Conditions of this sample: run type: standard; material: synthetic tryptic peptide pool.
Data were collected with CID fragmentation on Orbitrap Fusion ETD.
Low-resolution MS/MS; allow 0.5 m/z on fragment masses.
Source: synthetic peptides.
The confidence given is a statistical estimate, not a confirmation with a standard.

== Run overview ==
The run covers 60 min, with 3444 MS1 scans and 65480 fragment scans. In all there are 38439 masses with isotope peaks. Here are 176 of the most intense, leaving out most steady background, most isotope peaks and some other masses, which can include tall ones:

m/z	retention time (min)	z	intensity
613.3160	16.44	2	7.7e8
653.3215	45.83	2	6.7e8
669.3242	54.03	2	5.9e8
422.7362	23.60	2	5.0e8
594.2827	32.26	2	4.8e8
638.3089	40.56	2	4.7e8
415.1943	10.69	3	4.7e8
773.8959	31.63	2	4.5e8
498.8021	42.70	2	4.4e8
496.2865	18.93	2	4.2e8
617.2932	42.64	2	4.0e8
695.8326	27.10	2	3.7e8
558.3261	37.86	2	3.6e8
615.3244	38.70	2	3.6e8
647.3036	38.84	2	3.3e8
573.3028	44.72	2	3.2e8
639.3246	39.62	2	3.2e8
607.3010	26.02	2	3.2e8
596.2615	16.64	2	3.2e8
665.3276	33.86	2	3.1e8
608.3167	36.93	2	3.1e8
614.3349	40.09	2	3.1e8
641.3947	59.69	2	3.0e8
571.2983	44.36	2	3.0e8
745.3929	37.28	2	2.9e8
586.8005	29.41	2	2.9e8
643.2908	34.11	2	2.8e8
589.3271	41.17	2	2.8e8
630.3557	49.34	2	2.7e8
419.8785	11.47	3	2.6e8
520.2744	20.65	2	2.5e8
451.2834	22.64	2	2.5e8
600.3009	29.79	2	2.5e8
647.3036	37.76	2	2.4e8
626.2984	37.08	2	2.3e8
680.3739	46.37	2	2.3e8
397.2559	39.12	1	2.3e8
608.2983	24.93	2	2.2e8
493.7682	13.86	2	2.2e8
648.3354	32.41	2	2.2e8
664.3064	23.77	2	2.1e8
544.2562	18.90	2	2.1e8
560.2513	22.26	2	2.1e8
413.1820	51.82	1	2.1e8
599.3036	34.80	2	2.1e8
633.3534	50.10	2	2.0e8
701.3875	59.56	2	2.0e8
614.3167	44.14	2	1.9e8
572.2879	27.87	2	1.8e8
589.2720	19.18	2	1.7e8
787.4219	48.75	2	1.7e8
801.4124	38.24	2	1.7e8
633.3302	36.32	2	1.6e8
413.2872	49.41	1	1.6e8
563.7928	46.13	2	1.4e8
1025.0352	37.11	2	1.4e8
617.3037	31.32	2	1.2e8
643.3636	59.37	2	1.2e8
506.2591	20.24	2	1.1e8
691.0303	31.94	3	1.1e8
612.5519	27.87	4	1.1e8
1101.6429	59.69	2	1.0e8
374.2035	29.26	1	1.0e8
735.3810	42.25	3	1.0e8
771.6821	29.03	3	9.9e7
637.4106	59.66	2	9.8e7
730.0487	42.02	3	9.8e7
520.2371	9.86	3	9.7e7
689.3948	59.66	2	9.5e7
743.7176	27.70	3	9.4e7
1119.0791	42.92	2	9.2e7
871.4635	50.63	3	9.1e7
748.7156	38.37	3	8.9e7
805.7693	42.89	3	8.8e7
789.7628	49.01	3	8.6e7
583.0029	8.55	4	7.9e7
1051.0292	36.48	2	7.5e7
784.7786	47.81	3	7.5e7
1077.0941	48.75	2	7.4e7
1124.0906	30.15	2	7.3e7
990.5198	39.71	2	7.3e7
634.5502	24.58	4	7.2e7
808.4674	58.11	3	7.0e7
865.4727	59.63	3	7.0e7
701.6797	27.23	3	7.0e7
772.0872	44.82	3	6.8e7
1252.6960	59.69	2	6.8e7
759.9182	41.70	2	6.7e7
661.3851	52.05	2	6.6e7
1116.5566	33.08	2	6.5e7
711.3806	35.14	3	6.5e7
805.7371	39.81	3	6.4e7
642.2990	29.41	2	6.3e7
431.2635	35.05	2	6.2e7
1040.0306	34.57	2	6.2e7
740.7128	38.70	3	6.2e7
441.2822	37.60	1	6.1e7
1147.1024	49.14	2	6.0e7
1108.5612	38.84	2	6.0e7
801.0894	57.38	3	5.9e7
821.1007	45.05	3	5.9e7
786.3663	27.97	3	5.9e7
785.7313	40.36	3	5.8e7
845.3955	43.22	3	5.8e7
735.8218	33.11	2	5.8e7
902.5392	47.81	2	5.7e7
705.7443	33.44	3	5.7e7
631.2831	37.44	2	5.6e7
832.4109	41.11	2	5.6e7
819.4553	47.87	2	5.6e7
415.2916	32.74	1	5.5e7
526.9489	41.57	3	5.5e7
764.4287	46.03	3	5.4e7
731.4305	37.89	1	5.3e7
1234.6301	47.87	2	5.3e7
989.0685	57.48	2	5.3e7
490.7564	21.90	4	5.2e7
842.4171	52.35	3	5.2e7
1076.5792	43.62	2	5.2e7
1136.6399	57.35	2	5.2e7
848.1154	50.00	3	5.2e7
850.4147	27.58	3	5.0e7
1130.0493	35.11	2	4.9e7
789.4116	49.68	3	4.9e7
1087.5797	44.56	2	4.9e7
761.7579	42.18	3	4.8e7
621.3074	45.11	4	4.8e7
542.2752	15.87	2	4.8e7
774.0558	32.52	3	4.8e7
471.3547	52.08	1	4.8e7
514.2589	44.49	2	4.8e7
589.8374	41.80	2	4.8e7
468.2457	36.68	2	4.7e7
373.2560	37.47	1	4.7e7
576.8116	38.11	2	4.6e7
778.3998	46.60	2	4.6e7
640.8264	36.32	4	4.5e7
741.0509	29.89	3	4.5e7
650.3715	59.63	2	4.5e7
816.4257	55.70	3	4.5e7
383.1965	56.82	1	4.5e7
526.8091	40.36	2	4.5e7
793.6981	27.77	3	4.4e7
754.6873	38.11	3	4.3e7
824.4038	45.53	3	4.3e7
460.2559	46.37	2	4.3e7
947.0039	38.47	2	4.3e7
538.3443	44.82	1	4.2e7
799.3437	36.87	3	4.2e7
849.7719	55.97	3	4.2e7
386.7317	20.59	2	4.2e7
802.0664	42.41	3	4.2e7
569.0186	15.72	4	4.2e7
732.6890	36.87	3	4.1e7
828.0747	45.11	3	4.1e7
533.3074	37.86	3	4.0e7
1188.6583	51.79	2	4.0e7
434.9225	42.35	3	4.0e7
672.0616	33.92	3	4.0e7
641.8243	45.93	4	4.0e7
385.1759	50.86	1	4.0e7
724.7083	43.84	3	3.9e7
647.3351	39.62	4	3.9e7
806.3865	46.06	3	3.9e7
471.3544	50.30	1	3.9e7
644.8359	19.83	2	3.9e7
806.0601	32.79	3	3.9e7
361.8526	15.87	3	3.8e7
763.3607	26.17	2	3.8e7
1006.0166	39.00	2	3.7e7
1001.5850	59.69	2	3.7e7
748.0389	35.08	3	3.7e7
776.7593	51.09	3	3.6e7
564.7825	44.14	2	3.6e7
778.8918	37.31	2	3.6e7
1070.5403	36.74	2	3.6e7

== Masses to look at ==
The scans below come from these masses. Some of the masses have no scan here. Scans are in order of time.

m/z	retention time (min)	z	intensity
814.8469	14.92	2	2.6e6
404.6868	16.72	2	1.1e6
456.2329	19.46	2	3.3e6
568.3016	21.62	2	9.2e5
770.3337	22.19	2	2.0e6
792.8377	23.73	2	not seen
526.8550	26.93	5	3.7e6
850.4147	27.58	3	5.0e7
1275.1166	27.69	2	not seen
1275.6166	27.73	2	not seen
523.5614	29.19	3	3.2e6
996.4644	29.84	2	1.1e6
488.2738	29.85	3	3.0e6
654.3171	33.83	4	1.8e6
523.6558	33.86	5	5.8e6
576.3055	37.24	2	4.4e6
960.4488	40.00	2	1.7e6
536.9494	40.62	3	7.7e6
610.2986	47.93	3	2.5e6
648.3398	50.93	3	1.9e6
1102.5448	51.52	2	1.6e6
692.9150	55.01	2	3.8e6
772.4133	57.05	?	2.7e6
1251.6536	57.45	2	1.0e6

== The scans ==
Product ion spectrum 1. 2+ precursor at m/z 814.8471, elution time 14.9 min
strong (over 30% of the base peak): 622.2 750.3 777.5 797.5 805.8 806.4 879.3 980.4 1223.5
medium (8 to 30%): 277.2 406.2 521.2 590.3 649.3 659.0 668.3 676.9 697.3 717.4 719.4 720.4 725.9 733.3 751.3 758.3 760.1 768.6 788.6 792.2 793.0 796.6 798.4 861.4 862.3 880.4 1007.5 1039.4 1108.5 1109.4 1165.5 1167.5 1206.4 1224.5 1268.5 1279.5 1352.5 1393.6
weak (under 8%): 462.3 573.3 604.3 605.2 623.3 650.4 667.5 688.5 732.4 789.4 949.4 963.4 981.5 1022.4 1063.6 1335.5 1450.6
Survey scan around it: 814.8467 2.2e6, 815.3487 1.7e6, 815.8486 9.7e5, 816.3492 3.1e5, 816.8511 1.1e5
Fragment annotation: {"b2": 277.2, "b3": 406.2, "y5": 462.3, "y6-NH3": 573.3, "y6": 590.3, "y12++": 676.9, "y7": 719.4, "y13++": 758.3, "b13++": 777.5, "b6-NH3": 792.2, "parent-H2O++": 805.8, "y9": 949.4, "b8-NH3": 1022.4, "b8": 1039.4, "y10": 1063.6, "b9": 1167.5, "y11-NH3": 1206.4, "y11": 1223.5, "y11 M+1": 1224.5, "b10": 1268.5, "y12-NH3": 1335.5, "y12": 1352.5}
Hits: {"LYEC[+57.0215]NETEKTGNNG": "99%"}

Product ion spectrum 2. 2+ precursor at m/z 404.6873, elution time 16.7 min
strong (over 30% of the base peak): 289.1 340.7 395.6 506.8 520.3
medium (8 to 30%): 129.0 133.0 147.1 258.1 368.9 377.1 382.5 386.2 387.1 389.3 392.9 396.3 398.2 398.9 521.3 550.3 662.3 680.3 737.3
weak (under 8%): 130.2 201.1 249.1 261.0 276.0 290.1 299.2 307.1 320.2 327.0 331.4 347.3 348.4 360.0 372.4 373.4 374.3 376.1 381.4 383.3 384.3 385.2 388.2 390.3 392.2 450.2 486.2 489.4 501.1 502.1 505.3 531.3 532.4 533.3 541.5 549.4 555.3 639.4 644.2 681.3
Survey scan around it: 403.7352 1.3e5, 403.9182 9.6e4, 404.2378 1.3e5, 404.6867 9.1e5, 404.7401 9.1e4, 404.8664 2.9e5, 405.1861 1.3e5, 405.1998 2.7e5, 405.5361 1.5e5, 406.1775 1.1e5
Fragment annotation: {"b2": 129.0, "y1": 147.1, "y2-H2O": 258.1, "b3": 289.1, "y5++": 340.7, "b4": 386.2, "parent-H2O++": 395.6, "y4": 520.3, "y4 M+1": 521.3, "b6-H2O": 644.2, "b6": 662.3, "y5": 680.3, "y5 M+1": 681.3, "y6": 737.3}
Hits: {"AGC[+57.0215]PFEK": "99%"}

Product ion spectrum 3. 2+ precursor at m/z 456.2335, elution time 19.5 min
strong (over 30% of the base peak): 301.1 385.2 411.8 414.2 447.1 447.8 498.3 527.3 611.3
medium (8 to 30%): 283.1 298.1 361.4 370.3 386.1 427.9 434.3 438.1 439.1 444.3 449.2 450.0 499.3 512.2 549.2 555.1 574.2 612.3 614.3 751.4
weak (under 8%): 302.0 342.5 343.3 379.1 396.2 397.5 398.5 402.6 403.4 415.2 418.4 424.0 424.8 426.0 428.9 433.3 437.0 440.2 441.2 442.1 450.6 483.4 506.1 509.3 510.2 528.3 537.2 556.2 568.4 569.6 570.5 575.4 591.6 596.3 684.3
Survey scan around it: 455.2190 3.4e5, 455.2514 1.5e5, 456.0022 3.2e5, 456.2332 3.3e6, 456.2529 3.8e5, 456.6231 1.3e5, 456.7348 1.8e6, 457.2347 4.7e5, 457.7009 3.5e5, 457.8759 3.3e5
Fragment annotation: {"b3-H2O": 283.1, "y3": 298.1, "b3": 301.1, "y7++": 370.3, "y4": 385.2, "y4 M+1": 386.1, "b4-H2O": 396.2, "b8++": 411.8, "b4": 414.2, "b4 M+1": 415.2, "parent-H2O++": 447.1, "y5": 498.3, "y5 M+1": 499.3, "b5-H2O": 509.3, "b5": 527.3, "b5 M+1": 528.3, "b6-H2O": 596.3, "y6": 611.3, "y6 M+1": 612.3, "b6": 614.3, "b7": 751.4}
Hits: {"DGQIISHAA": "99%"}

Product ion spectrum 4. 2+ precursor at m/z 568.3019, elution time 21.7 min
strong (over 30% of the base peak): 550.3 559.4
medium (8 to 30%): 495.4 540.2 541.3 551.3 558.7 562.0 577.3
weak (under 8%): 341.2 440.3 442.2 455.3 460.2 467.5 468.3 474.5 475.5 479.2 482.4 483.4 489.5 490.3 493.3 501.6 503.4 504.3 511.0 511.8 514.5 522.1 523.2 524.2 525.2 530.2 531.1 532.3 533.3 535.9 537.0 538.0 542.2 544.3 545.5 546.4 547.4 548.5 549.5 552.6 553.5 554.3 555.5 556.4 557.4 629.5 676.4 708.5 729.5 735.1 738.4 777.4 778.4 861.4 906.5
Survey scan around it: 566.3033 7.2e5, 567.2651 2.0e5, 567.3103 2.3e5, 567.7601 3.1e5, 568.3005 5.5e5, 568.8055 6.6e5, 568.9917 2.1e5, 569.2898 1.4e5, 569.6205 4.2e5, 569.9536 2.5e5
Fragment annotation: {"b4-H2O": 341.2, "b5-H2O": 442.2, "b5": 460.2, "y4": 490.3, "y9-H2O++": 495.4, "b6-H2O": 541.3, "parent-H2O++": 559.4, "y5": 577.3, "y6": 676.4, "y7": 777.4, "y7 M+1": 778.4, "y8": 906.5}
Hits: {"AGTETVSTTLR": "99%"}

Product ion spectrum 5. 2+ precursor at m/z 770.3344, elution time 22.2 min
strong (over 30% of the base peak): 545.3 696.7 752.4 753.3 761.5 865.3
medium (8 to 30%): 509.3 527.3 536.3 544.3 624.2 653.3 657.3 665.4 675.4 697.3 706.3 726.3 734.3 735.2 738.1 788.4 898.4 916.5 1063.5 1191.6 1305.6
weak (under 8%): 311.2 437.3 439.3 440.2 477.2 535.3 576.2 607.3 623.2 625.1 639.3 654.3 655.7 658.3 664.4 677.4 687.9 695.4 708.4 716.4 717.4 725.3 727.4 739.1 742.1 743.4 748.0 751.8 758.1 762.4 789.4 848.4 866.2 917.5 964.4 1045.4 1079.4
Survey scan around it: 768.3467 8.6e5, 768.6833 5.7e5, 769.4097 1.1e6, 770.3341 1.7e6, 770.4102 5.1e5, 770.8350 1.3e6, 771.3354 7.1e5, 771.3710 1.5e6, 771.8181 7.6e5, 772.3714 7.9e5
Fragment annotation: {"y4": 477.2, "b7": 576.2, "y5-NH3": 607.3, "y5": 624.2, "y5 M+1": 625.1, "b8-H2O": 657.3, "b8-H2O M+1": 658.3, "b8": 675.4, "y6-H2O": 734.3, "y6": 752.4, "y6 M+1": 753.3, "parent-H2O++": 761.5, "b9": 788.4, "b9 M+1": 789.4, "y7-NH3": 848.4, "y7": 865.3, "y7 M+1": 866.2, "b10-H2O": 898.4, "b10": 916.5, "b10 M+1": 917.5, "y8": 964.4, "b11-H2O": 1045.4, "b11": 1063.5, "y9": 1079.4, "b12": 1191.6, "b13": 1305.6}
Hits: {"TGTGGSDVLQM[+15.9949]QNSE": "99%"}

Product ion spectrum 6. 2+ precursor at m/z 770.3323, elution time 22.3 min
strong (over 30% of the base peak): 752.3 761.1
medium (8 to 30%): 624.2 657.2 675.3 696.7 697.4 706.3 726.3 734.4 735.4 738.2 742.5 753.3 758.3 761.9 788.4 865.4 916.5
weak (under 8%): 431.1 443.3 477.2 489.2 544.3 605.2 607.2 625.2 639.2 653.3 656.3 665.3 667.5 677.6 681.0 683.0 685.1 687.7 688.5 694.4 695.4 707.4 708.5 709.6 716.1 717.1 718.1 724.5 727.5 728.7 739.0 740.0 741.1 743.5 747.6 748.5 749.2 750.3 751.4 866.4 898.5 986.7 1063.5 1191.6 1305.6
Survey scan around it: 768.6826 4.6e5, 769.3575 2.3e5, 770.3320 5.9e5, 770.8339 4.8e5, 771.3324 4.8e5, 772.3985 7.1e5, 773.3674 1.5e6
Same precursor as scan 5 and at about the same time. Shared peaks include scan 5's b10, b11, b12, b13, y4, y5, y6 and y7.
Fragment annotation: {"b6-H2O": 443.3, "y4": 477.2, "y5-NH3": 607.2, "y5": 624.2, "y5 M+1": 625.2, "b8-H2O": 657.2, "b8": 675.3, "y6-H2O": 734.4, "y6": 752.3, "y6 M+1": 753.3, "parent-H2O++": 761.1, "b9": 788.4, "y7": 865.4, "y7 M+1": 866.4, "b10-H2O": 898.5, "b10": 916.5, "b11": 1063.5, "b12": 1191.6, "b13": 1305.6}
Hits: {"TGTGGSDVLQM[+15.9949]QNSE": "90%"}

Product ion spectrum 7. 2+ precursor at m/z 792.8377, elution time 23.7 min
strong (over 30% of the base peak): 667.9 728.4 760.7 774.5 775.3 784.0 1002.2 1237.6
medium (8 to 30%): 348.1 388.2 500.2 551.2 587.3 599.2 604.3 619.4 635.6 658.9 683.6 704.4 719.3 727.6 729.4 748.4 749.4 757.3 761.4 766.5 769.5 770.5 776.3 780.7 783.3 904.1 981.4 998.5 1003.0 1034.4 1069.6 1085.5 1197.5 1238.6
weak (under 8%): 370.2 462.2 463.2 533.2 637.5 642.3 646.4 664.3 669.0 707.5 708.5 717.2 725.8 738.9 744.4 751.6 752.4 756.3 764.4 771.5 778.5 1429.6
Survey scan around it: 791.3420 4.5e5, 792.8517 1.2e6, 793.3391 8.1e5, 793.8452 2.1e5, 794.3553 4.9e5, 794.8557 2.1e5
Fragment annotation: {"b3-H2O": 370.2, "b3": 388.2, "b4-H2O": 533.2, "b4": 551.2, "y10++": 599.2, "y5": 604.3, "b11++ or y11-H2O++": 658.9, "y11++": 667.9, "y6": 719.3, "parent-H2O++": 784.0, "b8": 981.4, "y9": 1034.4, "y10": 1197.5, "b12": 1429.6}
Hits: {"SYHYSEVDTSM[+15.9949]LH": "99%"}

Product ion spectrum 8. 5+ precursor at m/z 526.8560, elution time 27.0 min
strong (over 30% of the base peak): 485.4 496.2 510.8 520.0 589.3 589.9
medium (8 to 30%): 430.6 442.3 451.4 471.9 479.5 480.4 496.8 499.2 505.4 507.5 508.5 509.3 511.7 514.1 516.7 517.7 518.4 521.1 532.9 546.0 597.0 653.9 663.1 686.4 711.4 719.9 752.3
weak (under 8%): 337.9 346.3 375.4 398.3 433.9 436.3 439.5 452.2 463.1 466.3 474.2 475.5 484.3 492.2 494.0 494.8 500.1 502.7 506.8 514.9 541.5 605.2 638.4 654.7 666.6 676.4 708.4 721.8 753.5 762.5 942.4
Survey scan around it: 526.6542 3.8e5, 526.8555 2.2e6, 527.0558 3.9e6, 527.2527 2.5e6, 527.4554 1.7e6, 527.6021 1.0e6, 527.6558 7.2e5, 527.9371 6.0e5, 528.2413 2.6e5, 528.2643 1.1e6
Fragment annotation: {"y10+++ or b8-H2O++": 442.3, "b8++": 451.4, "y11+++ or y3-H2O": 480.4, "b12+++": 485.4, "y7++": 496.2, "b9++": 532.9, "y8++": 546.0, "y9++": 589.3, "b10++": 597.0, "b11++ or y10-H2O++": 653.9, "y10++": 663.1, "y11++": 719.9}
Hits: {"TNHHLANLYQNM[+15.9949]SVLENHHWR": "99%"}

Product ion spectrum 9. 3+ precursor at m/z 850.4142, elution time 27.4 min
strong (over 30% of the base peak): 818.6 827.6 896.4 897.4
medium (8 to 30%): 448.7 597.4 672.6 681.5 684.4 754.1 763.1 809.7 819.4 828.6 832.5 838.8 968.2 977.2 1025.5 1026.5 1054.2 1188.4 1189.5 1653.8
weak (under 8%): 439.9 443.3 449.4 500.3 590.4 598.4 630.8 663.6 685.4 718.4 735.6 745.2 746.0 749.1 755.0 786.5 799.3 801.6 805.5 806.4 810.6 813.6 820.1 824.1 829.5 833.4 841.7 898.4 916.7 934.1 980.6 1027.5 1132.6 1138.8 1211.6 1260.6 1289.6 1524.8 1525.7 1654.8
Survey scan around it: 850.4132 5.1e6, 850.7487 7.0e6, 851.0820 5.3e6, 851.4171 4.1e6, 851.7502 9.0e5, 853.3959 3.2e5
Fragment annotation: {"b4": 443.3, "y8++": 448.7, "y4": 500.3, "b5": 590.4, "y5": 597.4, "y5 M+1": 598.4, "b11++": 630.8, "b12-H2O++": 672.6, "b12++": 681.5, "y6": 684.4, "y6 M+1": 685.4, "b6": 718.4, "b13-H2O++": 754.1, "b13++": 763.1, "y7": 799.3, "b14-H2O++": 818.6, "y14++": 824.1, "b14++": 827.6, "y8": 896.4, "y8 M+1": 897.4, "y16++": 916.7, "b17-H2O++": 968.2, "b17++": 977.2, "y17++": 980.6, "y9": 1025.5, "y9 M+1": 1026.5, "y18++": 1054.2, "b10": 1132.6, "y10 or b21++": 1188.4, "b11": 1260.6, "y11": 1289.6, "b13": 1524.8, "b13 M+1": 1525.7, "b14": 1653.8, "b14 M+1": 1654.8}
Hits: {"KNTVFQQGTQQTYEPDSPPEVR": "99%"}

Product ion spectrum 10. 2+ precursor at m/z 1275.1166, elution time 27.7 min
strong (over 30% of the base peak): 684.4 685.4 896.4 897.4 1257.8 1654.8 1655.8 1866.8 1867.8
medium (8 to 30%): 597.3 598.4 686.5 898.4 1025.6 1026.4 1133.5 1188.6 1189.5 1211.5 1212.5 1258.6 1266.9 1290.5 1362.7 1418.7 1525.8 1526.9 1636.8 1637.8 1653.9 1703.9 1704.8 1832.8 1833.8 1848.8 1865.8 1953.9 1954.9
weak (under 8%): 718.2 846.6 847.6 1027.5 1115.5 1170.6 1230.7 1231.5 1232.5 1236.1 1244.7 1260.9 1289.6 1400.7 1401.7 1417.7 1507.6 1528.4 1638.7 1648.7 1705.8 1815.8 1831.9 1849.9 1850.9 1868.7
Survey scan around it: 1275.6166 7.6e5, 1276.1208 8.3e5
The same neutral mass as scan 9, in a different charge state and at about the same time. Recurring here: scan 9's b6, b14, y5, y6, y8, y9 and y11.
Fragment annotation: {"y5": 597.3, "y6": 684.4, "y6 M+1": 685.4, "b6": 718.2, "b7": 846.6, "y8": 896.4, "y9": 1025.6, "b10-NH3": 1115.5, "y10-H2O": 1170.6, "y10": 1188.6, "y21++": 1211.5, "y11": 1289.6, "y12-NH3": 1400.7, "y12": 1417.7, "b13-NH3": 1507.6, "b14-NH3": 1636.8, "b14-NH3 M+1": 1637.8, "b14": 1653.9, "y15": 1703.9, "y16": 1831.9, "b16-NH3": 1848.8, "b16-NH3 M+1": 1849.9, "b16": 1865.8}
Hits: {"KNTVFQQGTQQTYEPDSPPEVR": "90%"}

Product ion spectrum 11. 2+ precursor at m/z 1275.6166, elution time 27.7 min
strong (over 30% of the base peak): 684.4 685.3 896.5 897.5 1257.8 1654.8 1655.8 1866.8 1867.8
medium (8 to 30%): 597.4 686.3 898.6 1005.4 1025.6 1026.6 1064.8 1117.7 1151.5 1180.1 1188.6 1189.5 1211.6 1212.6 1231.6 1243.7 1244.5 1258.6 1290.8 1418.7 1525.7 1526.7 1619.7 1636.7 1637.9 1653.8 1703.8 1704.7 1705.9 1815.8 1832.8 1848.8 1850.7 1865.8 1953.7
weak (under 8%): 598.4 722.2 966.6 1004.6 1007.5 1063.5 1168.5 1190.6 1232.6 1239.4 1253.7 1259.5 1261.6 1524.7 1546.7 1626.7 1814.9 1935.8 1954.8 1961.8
Compared with scan 9, the neutral mass is about 1.00 Da heavier. Recurring here: scan 9's y5, y6, y8 and y9.
Fragment annotation: {"y5": 597.4, "y5 M+1": 598.4, "y6": 684.4, "y8": 896.5, "y8 M+1": 897.5, "b9": 1004.6, "y9-H2O": 1007.5, "y9": 1025.6, "y10": 1188.6, "y21++": 1211.6, "b11-H2O": 1243.7, "b11-H2O M+1": 1244.5, "b11": 1261.6, "y12": 1418.7, "b13": 1525.7, "b13 M+1": 1526.7, "y13": 1546.7, "a14": 1626.7, "b14-NH3": 1637.9, "b14": 1654.8, "b14 M+1": 1655.8, "y15": 1704.7, "y15 M+1": 1705.9, "y16-H2O": 1814.9, "y16-NH3": 1815.8, "y16": 1832.8, "b16-H2O": 1848.8, "b16": 1866.8, "b16 M+1": 1867.8, "b17-H2O": 1935.8}
Hits: {"KNTVFQQGTQQ[+0.9840]TYEPDSPPEVR": "85%", "anything else": "15%"}

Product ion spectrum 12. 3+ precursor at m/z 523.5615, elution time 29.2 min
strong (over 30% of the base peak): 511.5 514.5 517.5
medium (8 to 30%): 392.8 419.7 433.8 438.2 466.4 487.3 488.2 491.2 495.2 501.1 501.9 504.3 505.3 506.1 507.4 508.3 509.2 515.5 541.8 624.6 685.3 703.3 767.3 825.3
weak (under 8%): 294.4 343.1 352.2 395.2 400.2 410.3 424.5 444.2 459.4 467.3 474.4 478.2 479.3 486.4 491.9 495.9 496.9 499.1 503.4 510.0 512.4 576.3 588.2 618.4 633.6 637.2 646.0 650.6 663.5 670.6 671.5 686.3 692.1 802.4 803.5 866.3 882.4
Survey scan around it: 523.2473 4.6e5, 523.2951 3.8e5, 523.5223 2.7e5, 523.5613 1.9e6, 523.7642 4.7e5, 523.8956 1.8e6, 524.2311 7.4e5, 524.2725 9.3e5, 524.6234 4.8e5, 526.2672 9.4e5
Fragment annotation: {"y6++": 352.2, "y7-H2O++": 392.8, "y3": 400.2, "b7++": 433.8, "y8++": 466.4, "y4": 487.3, "b8++": 491.2, "parent-H2O+++": 517.5, "b9++": 541.8, "y5": 588.2, "y6": 703.3, "b6": 767.3, "y7": 802.4, "b7": 866.3}
Hits: {"SYHYSEVDTSMLH": "99%"}

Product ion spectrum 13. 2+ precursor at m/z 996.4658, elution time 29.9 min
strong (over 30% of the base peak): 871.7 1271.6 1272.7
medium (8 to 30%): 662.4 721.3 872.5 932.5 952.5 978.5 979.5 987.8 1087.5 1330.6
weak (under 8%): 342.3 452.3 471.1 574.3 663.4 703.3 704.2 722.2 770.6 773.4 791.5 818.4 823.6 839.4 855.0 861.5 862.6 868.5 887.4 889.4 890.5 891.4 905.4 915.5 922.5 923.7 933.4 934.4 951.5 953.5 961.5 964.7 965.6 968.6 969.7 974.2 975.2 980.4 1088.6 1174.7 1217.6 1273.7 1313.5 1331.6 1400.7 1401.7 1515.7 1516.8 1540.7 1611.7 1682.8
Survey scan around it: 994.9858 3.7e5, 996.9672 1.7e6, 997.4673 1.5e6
Fragment annotation: {"y4": 452.3, "b5-H2O": 574.3, "y6": 662.4, "y6 M+1": 663.4, "b6-H2O": 703.3, "b6": 721.3, "b6 M+1": 722.2, "y7-NH3": 773.4, "b7": 818.4, "y8": 861.5, "y16++": 871.7, "b8-H2O": 887.4, "b8": 905.4, "parent-H2O++": 987.8, "y10": 1087.5, "y10 M+1": 1088.6, "y11": 1174.7, "y12": 1271.6, "y12 M+1": 1272.7, "b12-NH3": 1313.5, "b12": 1330.6, "b12 M+1": 1331.6, "y13": 1400.7, "y13 M+1": 1401.7, "y14": 1515.7, "y14 M+1": 1516.8, "b14": 1540.7, "b15": 1611.7, "b16": 1682.8}
Hits: {"YSPEDEPSPEAQPIAAYK": "99%"}

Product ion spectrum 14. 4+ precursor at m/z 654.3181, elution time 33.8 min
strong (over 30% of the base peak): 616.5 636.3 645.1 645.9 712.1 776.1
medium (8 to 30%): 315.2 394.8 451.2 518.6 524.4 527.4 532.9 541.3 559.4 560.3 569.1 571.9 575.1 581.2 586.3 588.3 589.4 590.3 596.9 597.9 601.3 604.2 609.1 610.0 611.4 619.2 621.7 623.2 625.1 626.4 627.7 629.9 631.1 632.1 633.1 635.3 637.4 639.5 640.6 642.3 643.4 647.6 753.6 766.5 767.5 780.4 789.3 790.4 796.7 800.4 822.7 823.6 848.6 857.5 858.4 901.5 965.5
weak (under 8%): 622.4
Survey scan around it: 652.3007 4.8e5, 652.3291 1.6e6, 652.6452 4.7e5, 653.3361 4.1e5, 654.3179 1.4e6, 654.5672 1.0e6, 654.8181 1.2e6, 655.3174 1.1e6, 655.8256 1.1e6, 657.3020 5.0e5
Relative to scan 8, the neutral mass is about 16.00 Da lighter. Recurring here: that scan's b8++, b9++ and b10++. Moved by the same mass, divided by the ion's charge: that scan's y11++ to 712.1.
Fragment annotation: {"b7++": 394.8, "b8++": 451.2, "b9++": 532.9, "b5-NH3": 586.3, "b10++": 596.9, "y4": 635.3, "y11++": 712.1, "y12++": 776.1, "y13++": 857.5, "b8": 901.5}
Hits: {"TNHHLANLYQNMSVLENHHWR": "90%"}

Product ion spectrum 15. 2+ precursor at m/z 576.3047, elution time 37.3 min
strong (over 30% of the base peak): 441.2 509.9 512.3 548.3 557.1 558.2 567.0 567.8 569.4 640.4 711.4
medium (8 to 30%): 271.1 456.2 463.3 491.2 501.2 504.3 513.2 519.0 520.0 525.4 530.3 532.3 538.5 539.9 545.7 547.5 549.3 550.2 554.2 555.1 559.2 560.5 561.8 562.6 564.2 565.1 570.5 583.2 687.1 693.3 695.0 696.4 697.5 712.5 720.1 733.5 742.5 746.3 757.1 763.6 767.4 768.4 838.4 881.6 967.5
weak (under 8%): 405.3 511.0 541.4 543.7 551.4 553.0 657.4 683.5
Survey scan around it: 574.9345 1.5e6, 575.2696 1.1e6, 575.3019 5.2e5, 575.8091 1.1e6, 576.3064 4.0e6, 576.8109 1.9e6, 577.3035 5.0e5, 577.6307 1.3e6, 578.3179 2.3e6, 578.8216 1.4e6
Fragment annotation: {"y2": 271.1, "y4": 441.2, "b5": 456.2, "b11++": 509.9, "y5": 512.3, "y5 M+1": 513.2, "a6": 541.4, "parent-H2O++": 567.0, "b6": 569.4, "b6 M+1": 570.5, "y6": 583.2, "b7": 640.4, "a8": 683.5, "b8-H2O": 693.3, "y7": 696.4, "y7 M+1": 697.5, "b8": 711.4, "b8 M+1": 712.5, "y8": 767.4, "y9": 838.4, "b10": 881.6, "y10": 967.5}
Hits: {"ALEAALAAGLHD": "99%"}

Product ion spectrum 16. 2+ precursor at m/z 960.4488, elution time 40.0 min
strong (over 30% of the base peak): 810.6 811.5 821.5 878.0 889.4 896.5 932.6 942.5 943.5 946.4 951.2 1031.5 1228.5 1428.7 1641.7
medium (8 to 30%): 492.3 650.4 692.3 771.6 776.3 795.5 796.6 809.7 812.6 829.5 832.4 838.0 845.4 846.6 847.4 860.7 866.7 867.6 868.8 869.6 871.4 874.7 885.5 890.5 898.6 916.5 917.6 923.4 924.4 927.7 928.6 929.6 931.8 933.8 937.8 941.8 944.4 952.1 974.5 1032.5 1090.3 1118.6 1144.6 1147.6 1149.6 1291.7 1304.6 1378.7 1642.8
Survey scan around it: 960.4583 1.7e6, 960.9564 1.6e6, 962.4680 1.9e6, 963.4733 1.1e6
Fragment annotation: {"y4": 492.3, "y6": 692.3, "b6": 776.3, "b15++": 821.5, "b7-H2O": 871.4, "b16++": 878.0, "b7": 889.4, "b7 M+1": 890.5, "b8": 946.4, "parent-H2O++": 951.2, "y9": 974.5, "y10": 1031.5, "y10 M+1": 1032.5, "y11": 1144.6, "b11": 1228.5, "y12": 1304.6, "b13": 1428.7, "b15": 1641.7, "b15 M+1": 1642.8}
Hits: {"HLSDYC[+57.0215]IGPNASINVIM[+15.9949]": "90%"}

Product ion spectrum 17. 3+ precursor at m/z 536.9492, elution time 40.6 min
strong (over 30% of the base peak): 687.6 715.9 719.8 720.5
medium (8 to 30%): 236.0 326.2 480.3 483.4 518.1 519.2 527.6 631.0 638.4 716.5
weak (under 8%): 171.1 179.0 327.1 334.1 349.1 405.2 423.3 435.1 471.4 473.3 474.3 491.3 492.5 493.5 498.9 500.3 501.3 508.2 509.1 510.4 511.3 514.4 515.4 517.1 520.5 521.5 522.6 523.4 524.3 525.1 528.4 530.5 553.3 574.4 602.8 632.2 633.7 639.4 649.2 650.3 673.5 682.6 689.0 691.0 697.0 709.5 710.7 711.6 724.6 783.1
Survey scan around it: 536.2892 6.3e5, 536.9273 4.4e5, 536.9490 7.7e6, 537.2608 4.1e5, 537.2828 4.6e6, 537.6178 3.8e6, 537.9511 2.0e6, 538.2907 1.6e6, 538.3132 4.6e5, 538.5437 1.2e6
Fragment annotation: {"b2": 171.1, "y1": 179.0, "y2": 236.0, "b3": 334.1, "y3": 349.1, "b4": 405.2, "y13+++": 480.3, "y9++": 518.1, "b12++": 631.0, "y12++": 638.4, "b13++": 687.6, "b14++": 715.9, "y13++": 719.8}
Hits: {"AVYAVAHGLHQLLGC[+57.0215]": "99%"}

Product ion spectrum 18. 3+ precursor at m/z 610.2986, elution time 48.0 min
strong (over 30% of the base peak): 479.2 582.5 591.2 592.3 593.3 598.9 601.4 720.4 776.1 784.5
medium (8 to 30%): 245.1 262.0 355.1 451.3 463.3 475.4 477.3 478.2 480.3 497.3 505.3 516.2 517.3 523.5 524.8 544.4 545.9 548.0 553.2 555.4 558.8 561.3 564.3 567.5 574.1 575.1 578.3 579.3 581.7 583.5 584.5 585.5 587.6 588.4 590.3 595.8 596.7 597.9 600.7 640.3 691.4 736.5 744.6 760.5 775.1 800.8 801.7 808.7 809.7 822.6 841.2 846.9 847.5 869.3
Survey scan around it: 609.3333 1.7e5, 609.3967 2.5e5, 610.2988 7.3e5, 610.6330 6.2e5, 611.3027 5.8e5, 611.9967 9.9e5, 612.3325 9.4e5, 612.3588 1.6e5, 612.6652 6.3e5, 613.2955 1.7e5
Fragment annotation: {"b2-NH3": 245.1, "b2": 262.0, "y4": 463.3, "y11++": 558.8, "y5": 578.3, "y5 M+1": 579.3, "y12++": 640.3, "y6": 691.4, "y13++": 720.4, "y14++": 784.5, "y8": 847.5, "b7": 869.3}
Hits: {"FNQC[+57.0215]YGVLGVLDHLHG": "99%"}

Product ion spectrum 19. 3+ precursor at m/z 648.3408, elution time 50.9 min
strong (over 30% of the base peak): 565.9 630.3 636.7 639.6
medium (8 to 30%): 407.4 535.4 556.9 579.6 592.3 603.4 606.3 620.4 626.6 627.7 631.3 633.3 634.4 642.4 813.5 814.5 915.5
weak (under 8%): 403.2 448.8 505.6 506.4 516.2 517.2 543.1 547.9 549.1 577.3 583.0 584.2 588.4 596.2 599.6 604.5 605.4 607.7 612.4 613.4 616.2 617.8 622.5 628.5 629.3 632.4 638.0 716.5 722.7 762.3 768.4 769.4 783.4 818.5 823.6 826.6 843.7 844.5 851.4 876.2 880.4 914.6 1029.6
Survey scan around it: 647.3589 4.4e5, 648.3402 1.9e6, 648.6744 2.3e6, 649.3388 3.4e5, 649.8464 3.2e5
Fragment annotation: {"y3": 403.2, "y7++": 407.4, "y4": 516.2, "b10-H2O++": 556.9, "b10++": 565.9, "y10-H2O++": 579.6, "y10++": 588.4, "b5": 596.2, "y5": 603.4, "parent-H2O+++": 642.4, "y6": 716.5, "b7": 768.4, "y7": 813.5, "y7 M+1": 814.5, "y8": 914.6, "b8": 915.5, "b9": 1029.6}
Hits: {"HTLIMGDFNTPLSILDR": "99%"}

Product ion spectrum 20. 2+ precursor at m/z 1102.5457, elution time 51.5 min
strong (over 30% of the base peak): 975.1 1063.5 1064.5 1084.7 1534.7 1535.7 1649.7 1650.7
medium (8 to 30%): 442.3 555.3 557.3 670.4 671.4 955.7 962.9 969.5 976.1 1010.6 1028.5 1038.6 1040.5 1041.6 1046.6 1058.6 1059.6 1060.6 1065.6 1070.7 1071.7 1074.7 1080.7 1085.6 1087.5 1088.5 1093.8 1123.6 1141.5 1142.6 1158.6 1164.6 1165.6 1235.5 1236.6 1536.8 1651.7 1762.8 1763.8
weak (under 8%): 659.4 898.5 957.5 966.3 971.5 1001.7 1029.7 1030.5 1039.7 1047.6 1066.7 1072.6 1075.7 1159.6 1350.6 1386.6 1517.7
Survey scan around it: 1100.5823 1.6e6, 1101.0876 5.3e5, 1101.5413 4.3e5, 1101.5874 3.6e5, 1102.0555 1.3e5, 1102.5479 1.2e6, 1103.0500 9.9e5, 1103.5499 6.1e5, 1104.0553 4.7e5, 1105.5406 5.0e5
Fragment annotation: {"b4": 442.3, "b5": 555.3, "b6": 670.4, "b6 M+1": 671.4, "y8": 966.3, "b9": 969.5, "b10": 1040.5, "b10 M+1": 1041.6, "y9-NH3": 1046.6, "y9-NH3 M+1": 1047.6, "y9": 1063.5, "y9 M+1": 1064.5, "parent-H2O++": 1093.8, "b11-H2O": 1123.6, "b11": 1141.5, "b11 M+1": 1142.6, "y10": 1164.6, "y10 M+1": 1165.6, "y11": 1235.5, "y11 M+1": 1236.6, "y12": 1350.6, "y14-NH3": 1517.7, "y14": 1534.7, "y14 M+1": 1535.7, "y15": 1649.7, "y15 M+1": 1650.7, "y16": 1762.8, "y16 M+1": 1763.8}
Hits: {"AAWLIDPSDATPSFEDLVEK": "90%"}

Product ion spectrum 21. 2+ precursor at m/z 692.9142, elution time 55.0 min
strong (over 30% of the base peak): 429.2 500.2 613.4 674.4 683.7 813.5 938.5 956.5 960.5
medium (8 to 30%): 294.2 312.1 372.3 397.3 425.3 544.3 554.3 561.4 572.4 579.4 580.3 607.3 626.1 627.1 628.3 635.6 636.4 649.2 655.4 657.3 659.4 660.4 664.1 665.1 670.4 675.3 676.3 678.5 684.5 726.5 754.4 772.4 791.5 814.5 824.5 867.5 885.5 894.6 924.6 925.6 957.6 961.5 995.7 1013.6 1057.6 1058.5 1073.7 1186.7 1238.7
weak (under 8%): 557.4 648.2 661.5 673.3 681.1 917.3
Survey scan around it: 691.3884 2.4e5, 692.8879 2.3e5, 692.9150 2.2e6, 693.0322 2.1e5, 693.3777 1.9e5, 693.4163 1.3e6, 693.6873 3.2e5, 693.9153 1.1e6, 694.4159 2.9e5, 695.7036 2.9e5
Fragment annotation: {"b3-H2O": 294.2, "b3": 312.1, "y3": 372.3, "a4": 397.3, "b4": 425.3, "y4": 429.2, "y5": 500.2, "a5": 544.3, "b5-H2O": 554.3, "b5": 572.4, "y6": 613.4, "b6": 659.4, "parent-H2O++": 683.7, "y7": 726.5, "b7-H2O": 754.4, "b7": 772.4, "y8": 813.5, "y8 M+1": 814.5, "b8-H2O": 867.5, "b8": 885.5, "b9-H2O": 938.5, "b9": 956.5, "b9 M+1": 957.6, "y9": 960.5, "y9 M+1": 961.5, "b10-H2O": 995.7, "b10": 1013.6, "y10": 1073.7, "y11": 1186.7, "b12": 1238.7}
Hits: {"PTLLFSLLAGPQK": "99%"}

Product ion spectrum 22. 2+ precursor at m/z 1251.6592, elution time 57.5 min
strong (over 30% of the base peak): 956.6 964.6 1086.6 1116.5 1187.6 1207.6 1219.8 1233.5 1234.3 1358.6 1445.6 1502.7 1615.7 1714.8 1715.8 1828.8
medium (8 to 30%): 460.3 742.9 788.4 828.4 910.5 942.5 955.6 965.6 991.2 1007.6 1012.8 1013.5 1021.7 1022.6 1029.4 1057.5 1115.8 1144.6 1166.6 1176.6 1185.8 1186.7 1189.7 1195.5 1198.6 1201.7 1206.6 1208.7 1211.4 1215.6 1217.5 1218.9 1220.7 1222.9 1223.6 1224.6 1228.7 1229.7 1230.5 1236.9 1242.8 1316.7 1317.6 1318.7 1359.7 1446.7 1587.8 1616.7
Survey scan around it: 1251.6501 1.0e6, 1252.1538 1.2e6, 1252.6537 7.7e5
Fragment annotation: {"y4": 460.3, "y7": 788.4, "b6": 828.4, "b7": 942.5, "y18++": 964.6, "y19++": 1021.7, "b8": 1029.4, "y10": 1057.5, "b9": 1116.5, "y11": 1144.6, "a10": 1217.5, "parent-H2O++": 1242.8, "b11": 1358.6, "b11 M+1": 1359.7, "b12": 1445.6, "b12 M+1": 1446.7, "b13": 1502.7, "b14": 1615.7, "b14 M+1": 1616.7, "b15": 1714.8, "b15 M+1": 1715.8, "b16": 1828.8}
Hits: {"[-17.0265]-QYWNPRNSSELSGLVNTISILK": "99%"}

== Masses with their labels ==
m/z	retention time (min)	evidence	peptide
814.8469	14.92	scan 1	LYEC[+57.0215]NETEKTGNNG
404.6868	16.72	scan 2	AGC[+57.0215]PFEK
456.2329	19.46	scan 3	DGQIISHAA
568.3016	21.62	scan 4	AGTETVSTTLR
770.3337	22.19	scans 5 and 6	TGTGGSDVLQM[+15.9949]QNSE
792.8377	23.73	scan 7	SYHYSEVDTSM[+15.9949]LH
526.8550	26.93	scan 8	TNHHLANLYQNM[+15.9949]SVLENHHWR
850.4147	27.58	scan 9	KNTVFQQGTQQTYEPDSPPEVR
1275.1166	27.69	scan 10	KNTVFQQGTQQTYEPDSPPEVR
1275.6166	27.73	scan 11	KNTVFQQGTQQ[+0.9840]TYEPDSPPEVR
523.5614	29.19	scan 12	SYHYSEVDTSMLH
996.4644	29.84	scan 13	YSPEDEPSPEAQPIAAYK
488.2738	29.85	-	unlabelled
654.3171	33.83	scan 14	TNHHLANLYQNMSVLENHHWR
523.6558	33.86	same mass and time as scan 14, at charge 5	TNHHLANLYQNMSVLENHHWR
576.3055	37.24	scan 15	ALEAALAAGLHD
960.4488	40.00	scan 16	HLSDYC[+57.0215]IGPNASINVIM[+15.9949]
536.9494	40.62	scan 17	AVYAVAHGLHQLLGC[+57.0215]
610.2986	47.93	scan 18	FNQC[+57.0215]YGVLGVLDHLHG
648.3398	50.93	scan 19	HTLIMGDFNTPLSILDR
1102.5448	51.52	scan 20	AAWLIDPSDATPSFEDLVEK
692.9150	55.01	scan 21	PTLLFSLLAGPQK
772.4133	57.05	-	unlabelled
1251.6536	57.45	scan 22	[-17.0265]-QYWNPRNSSELSGLVNTISILK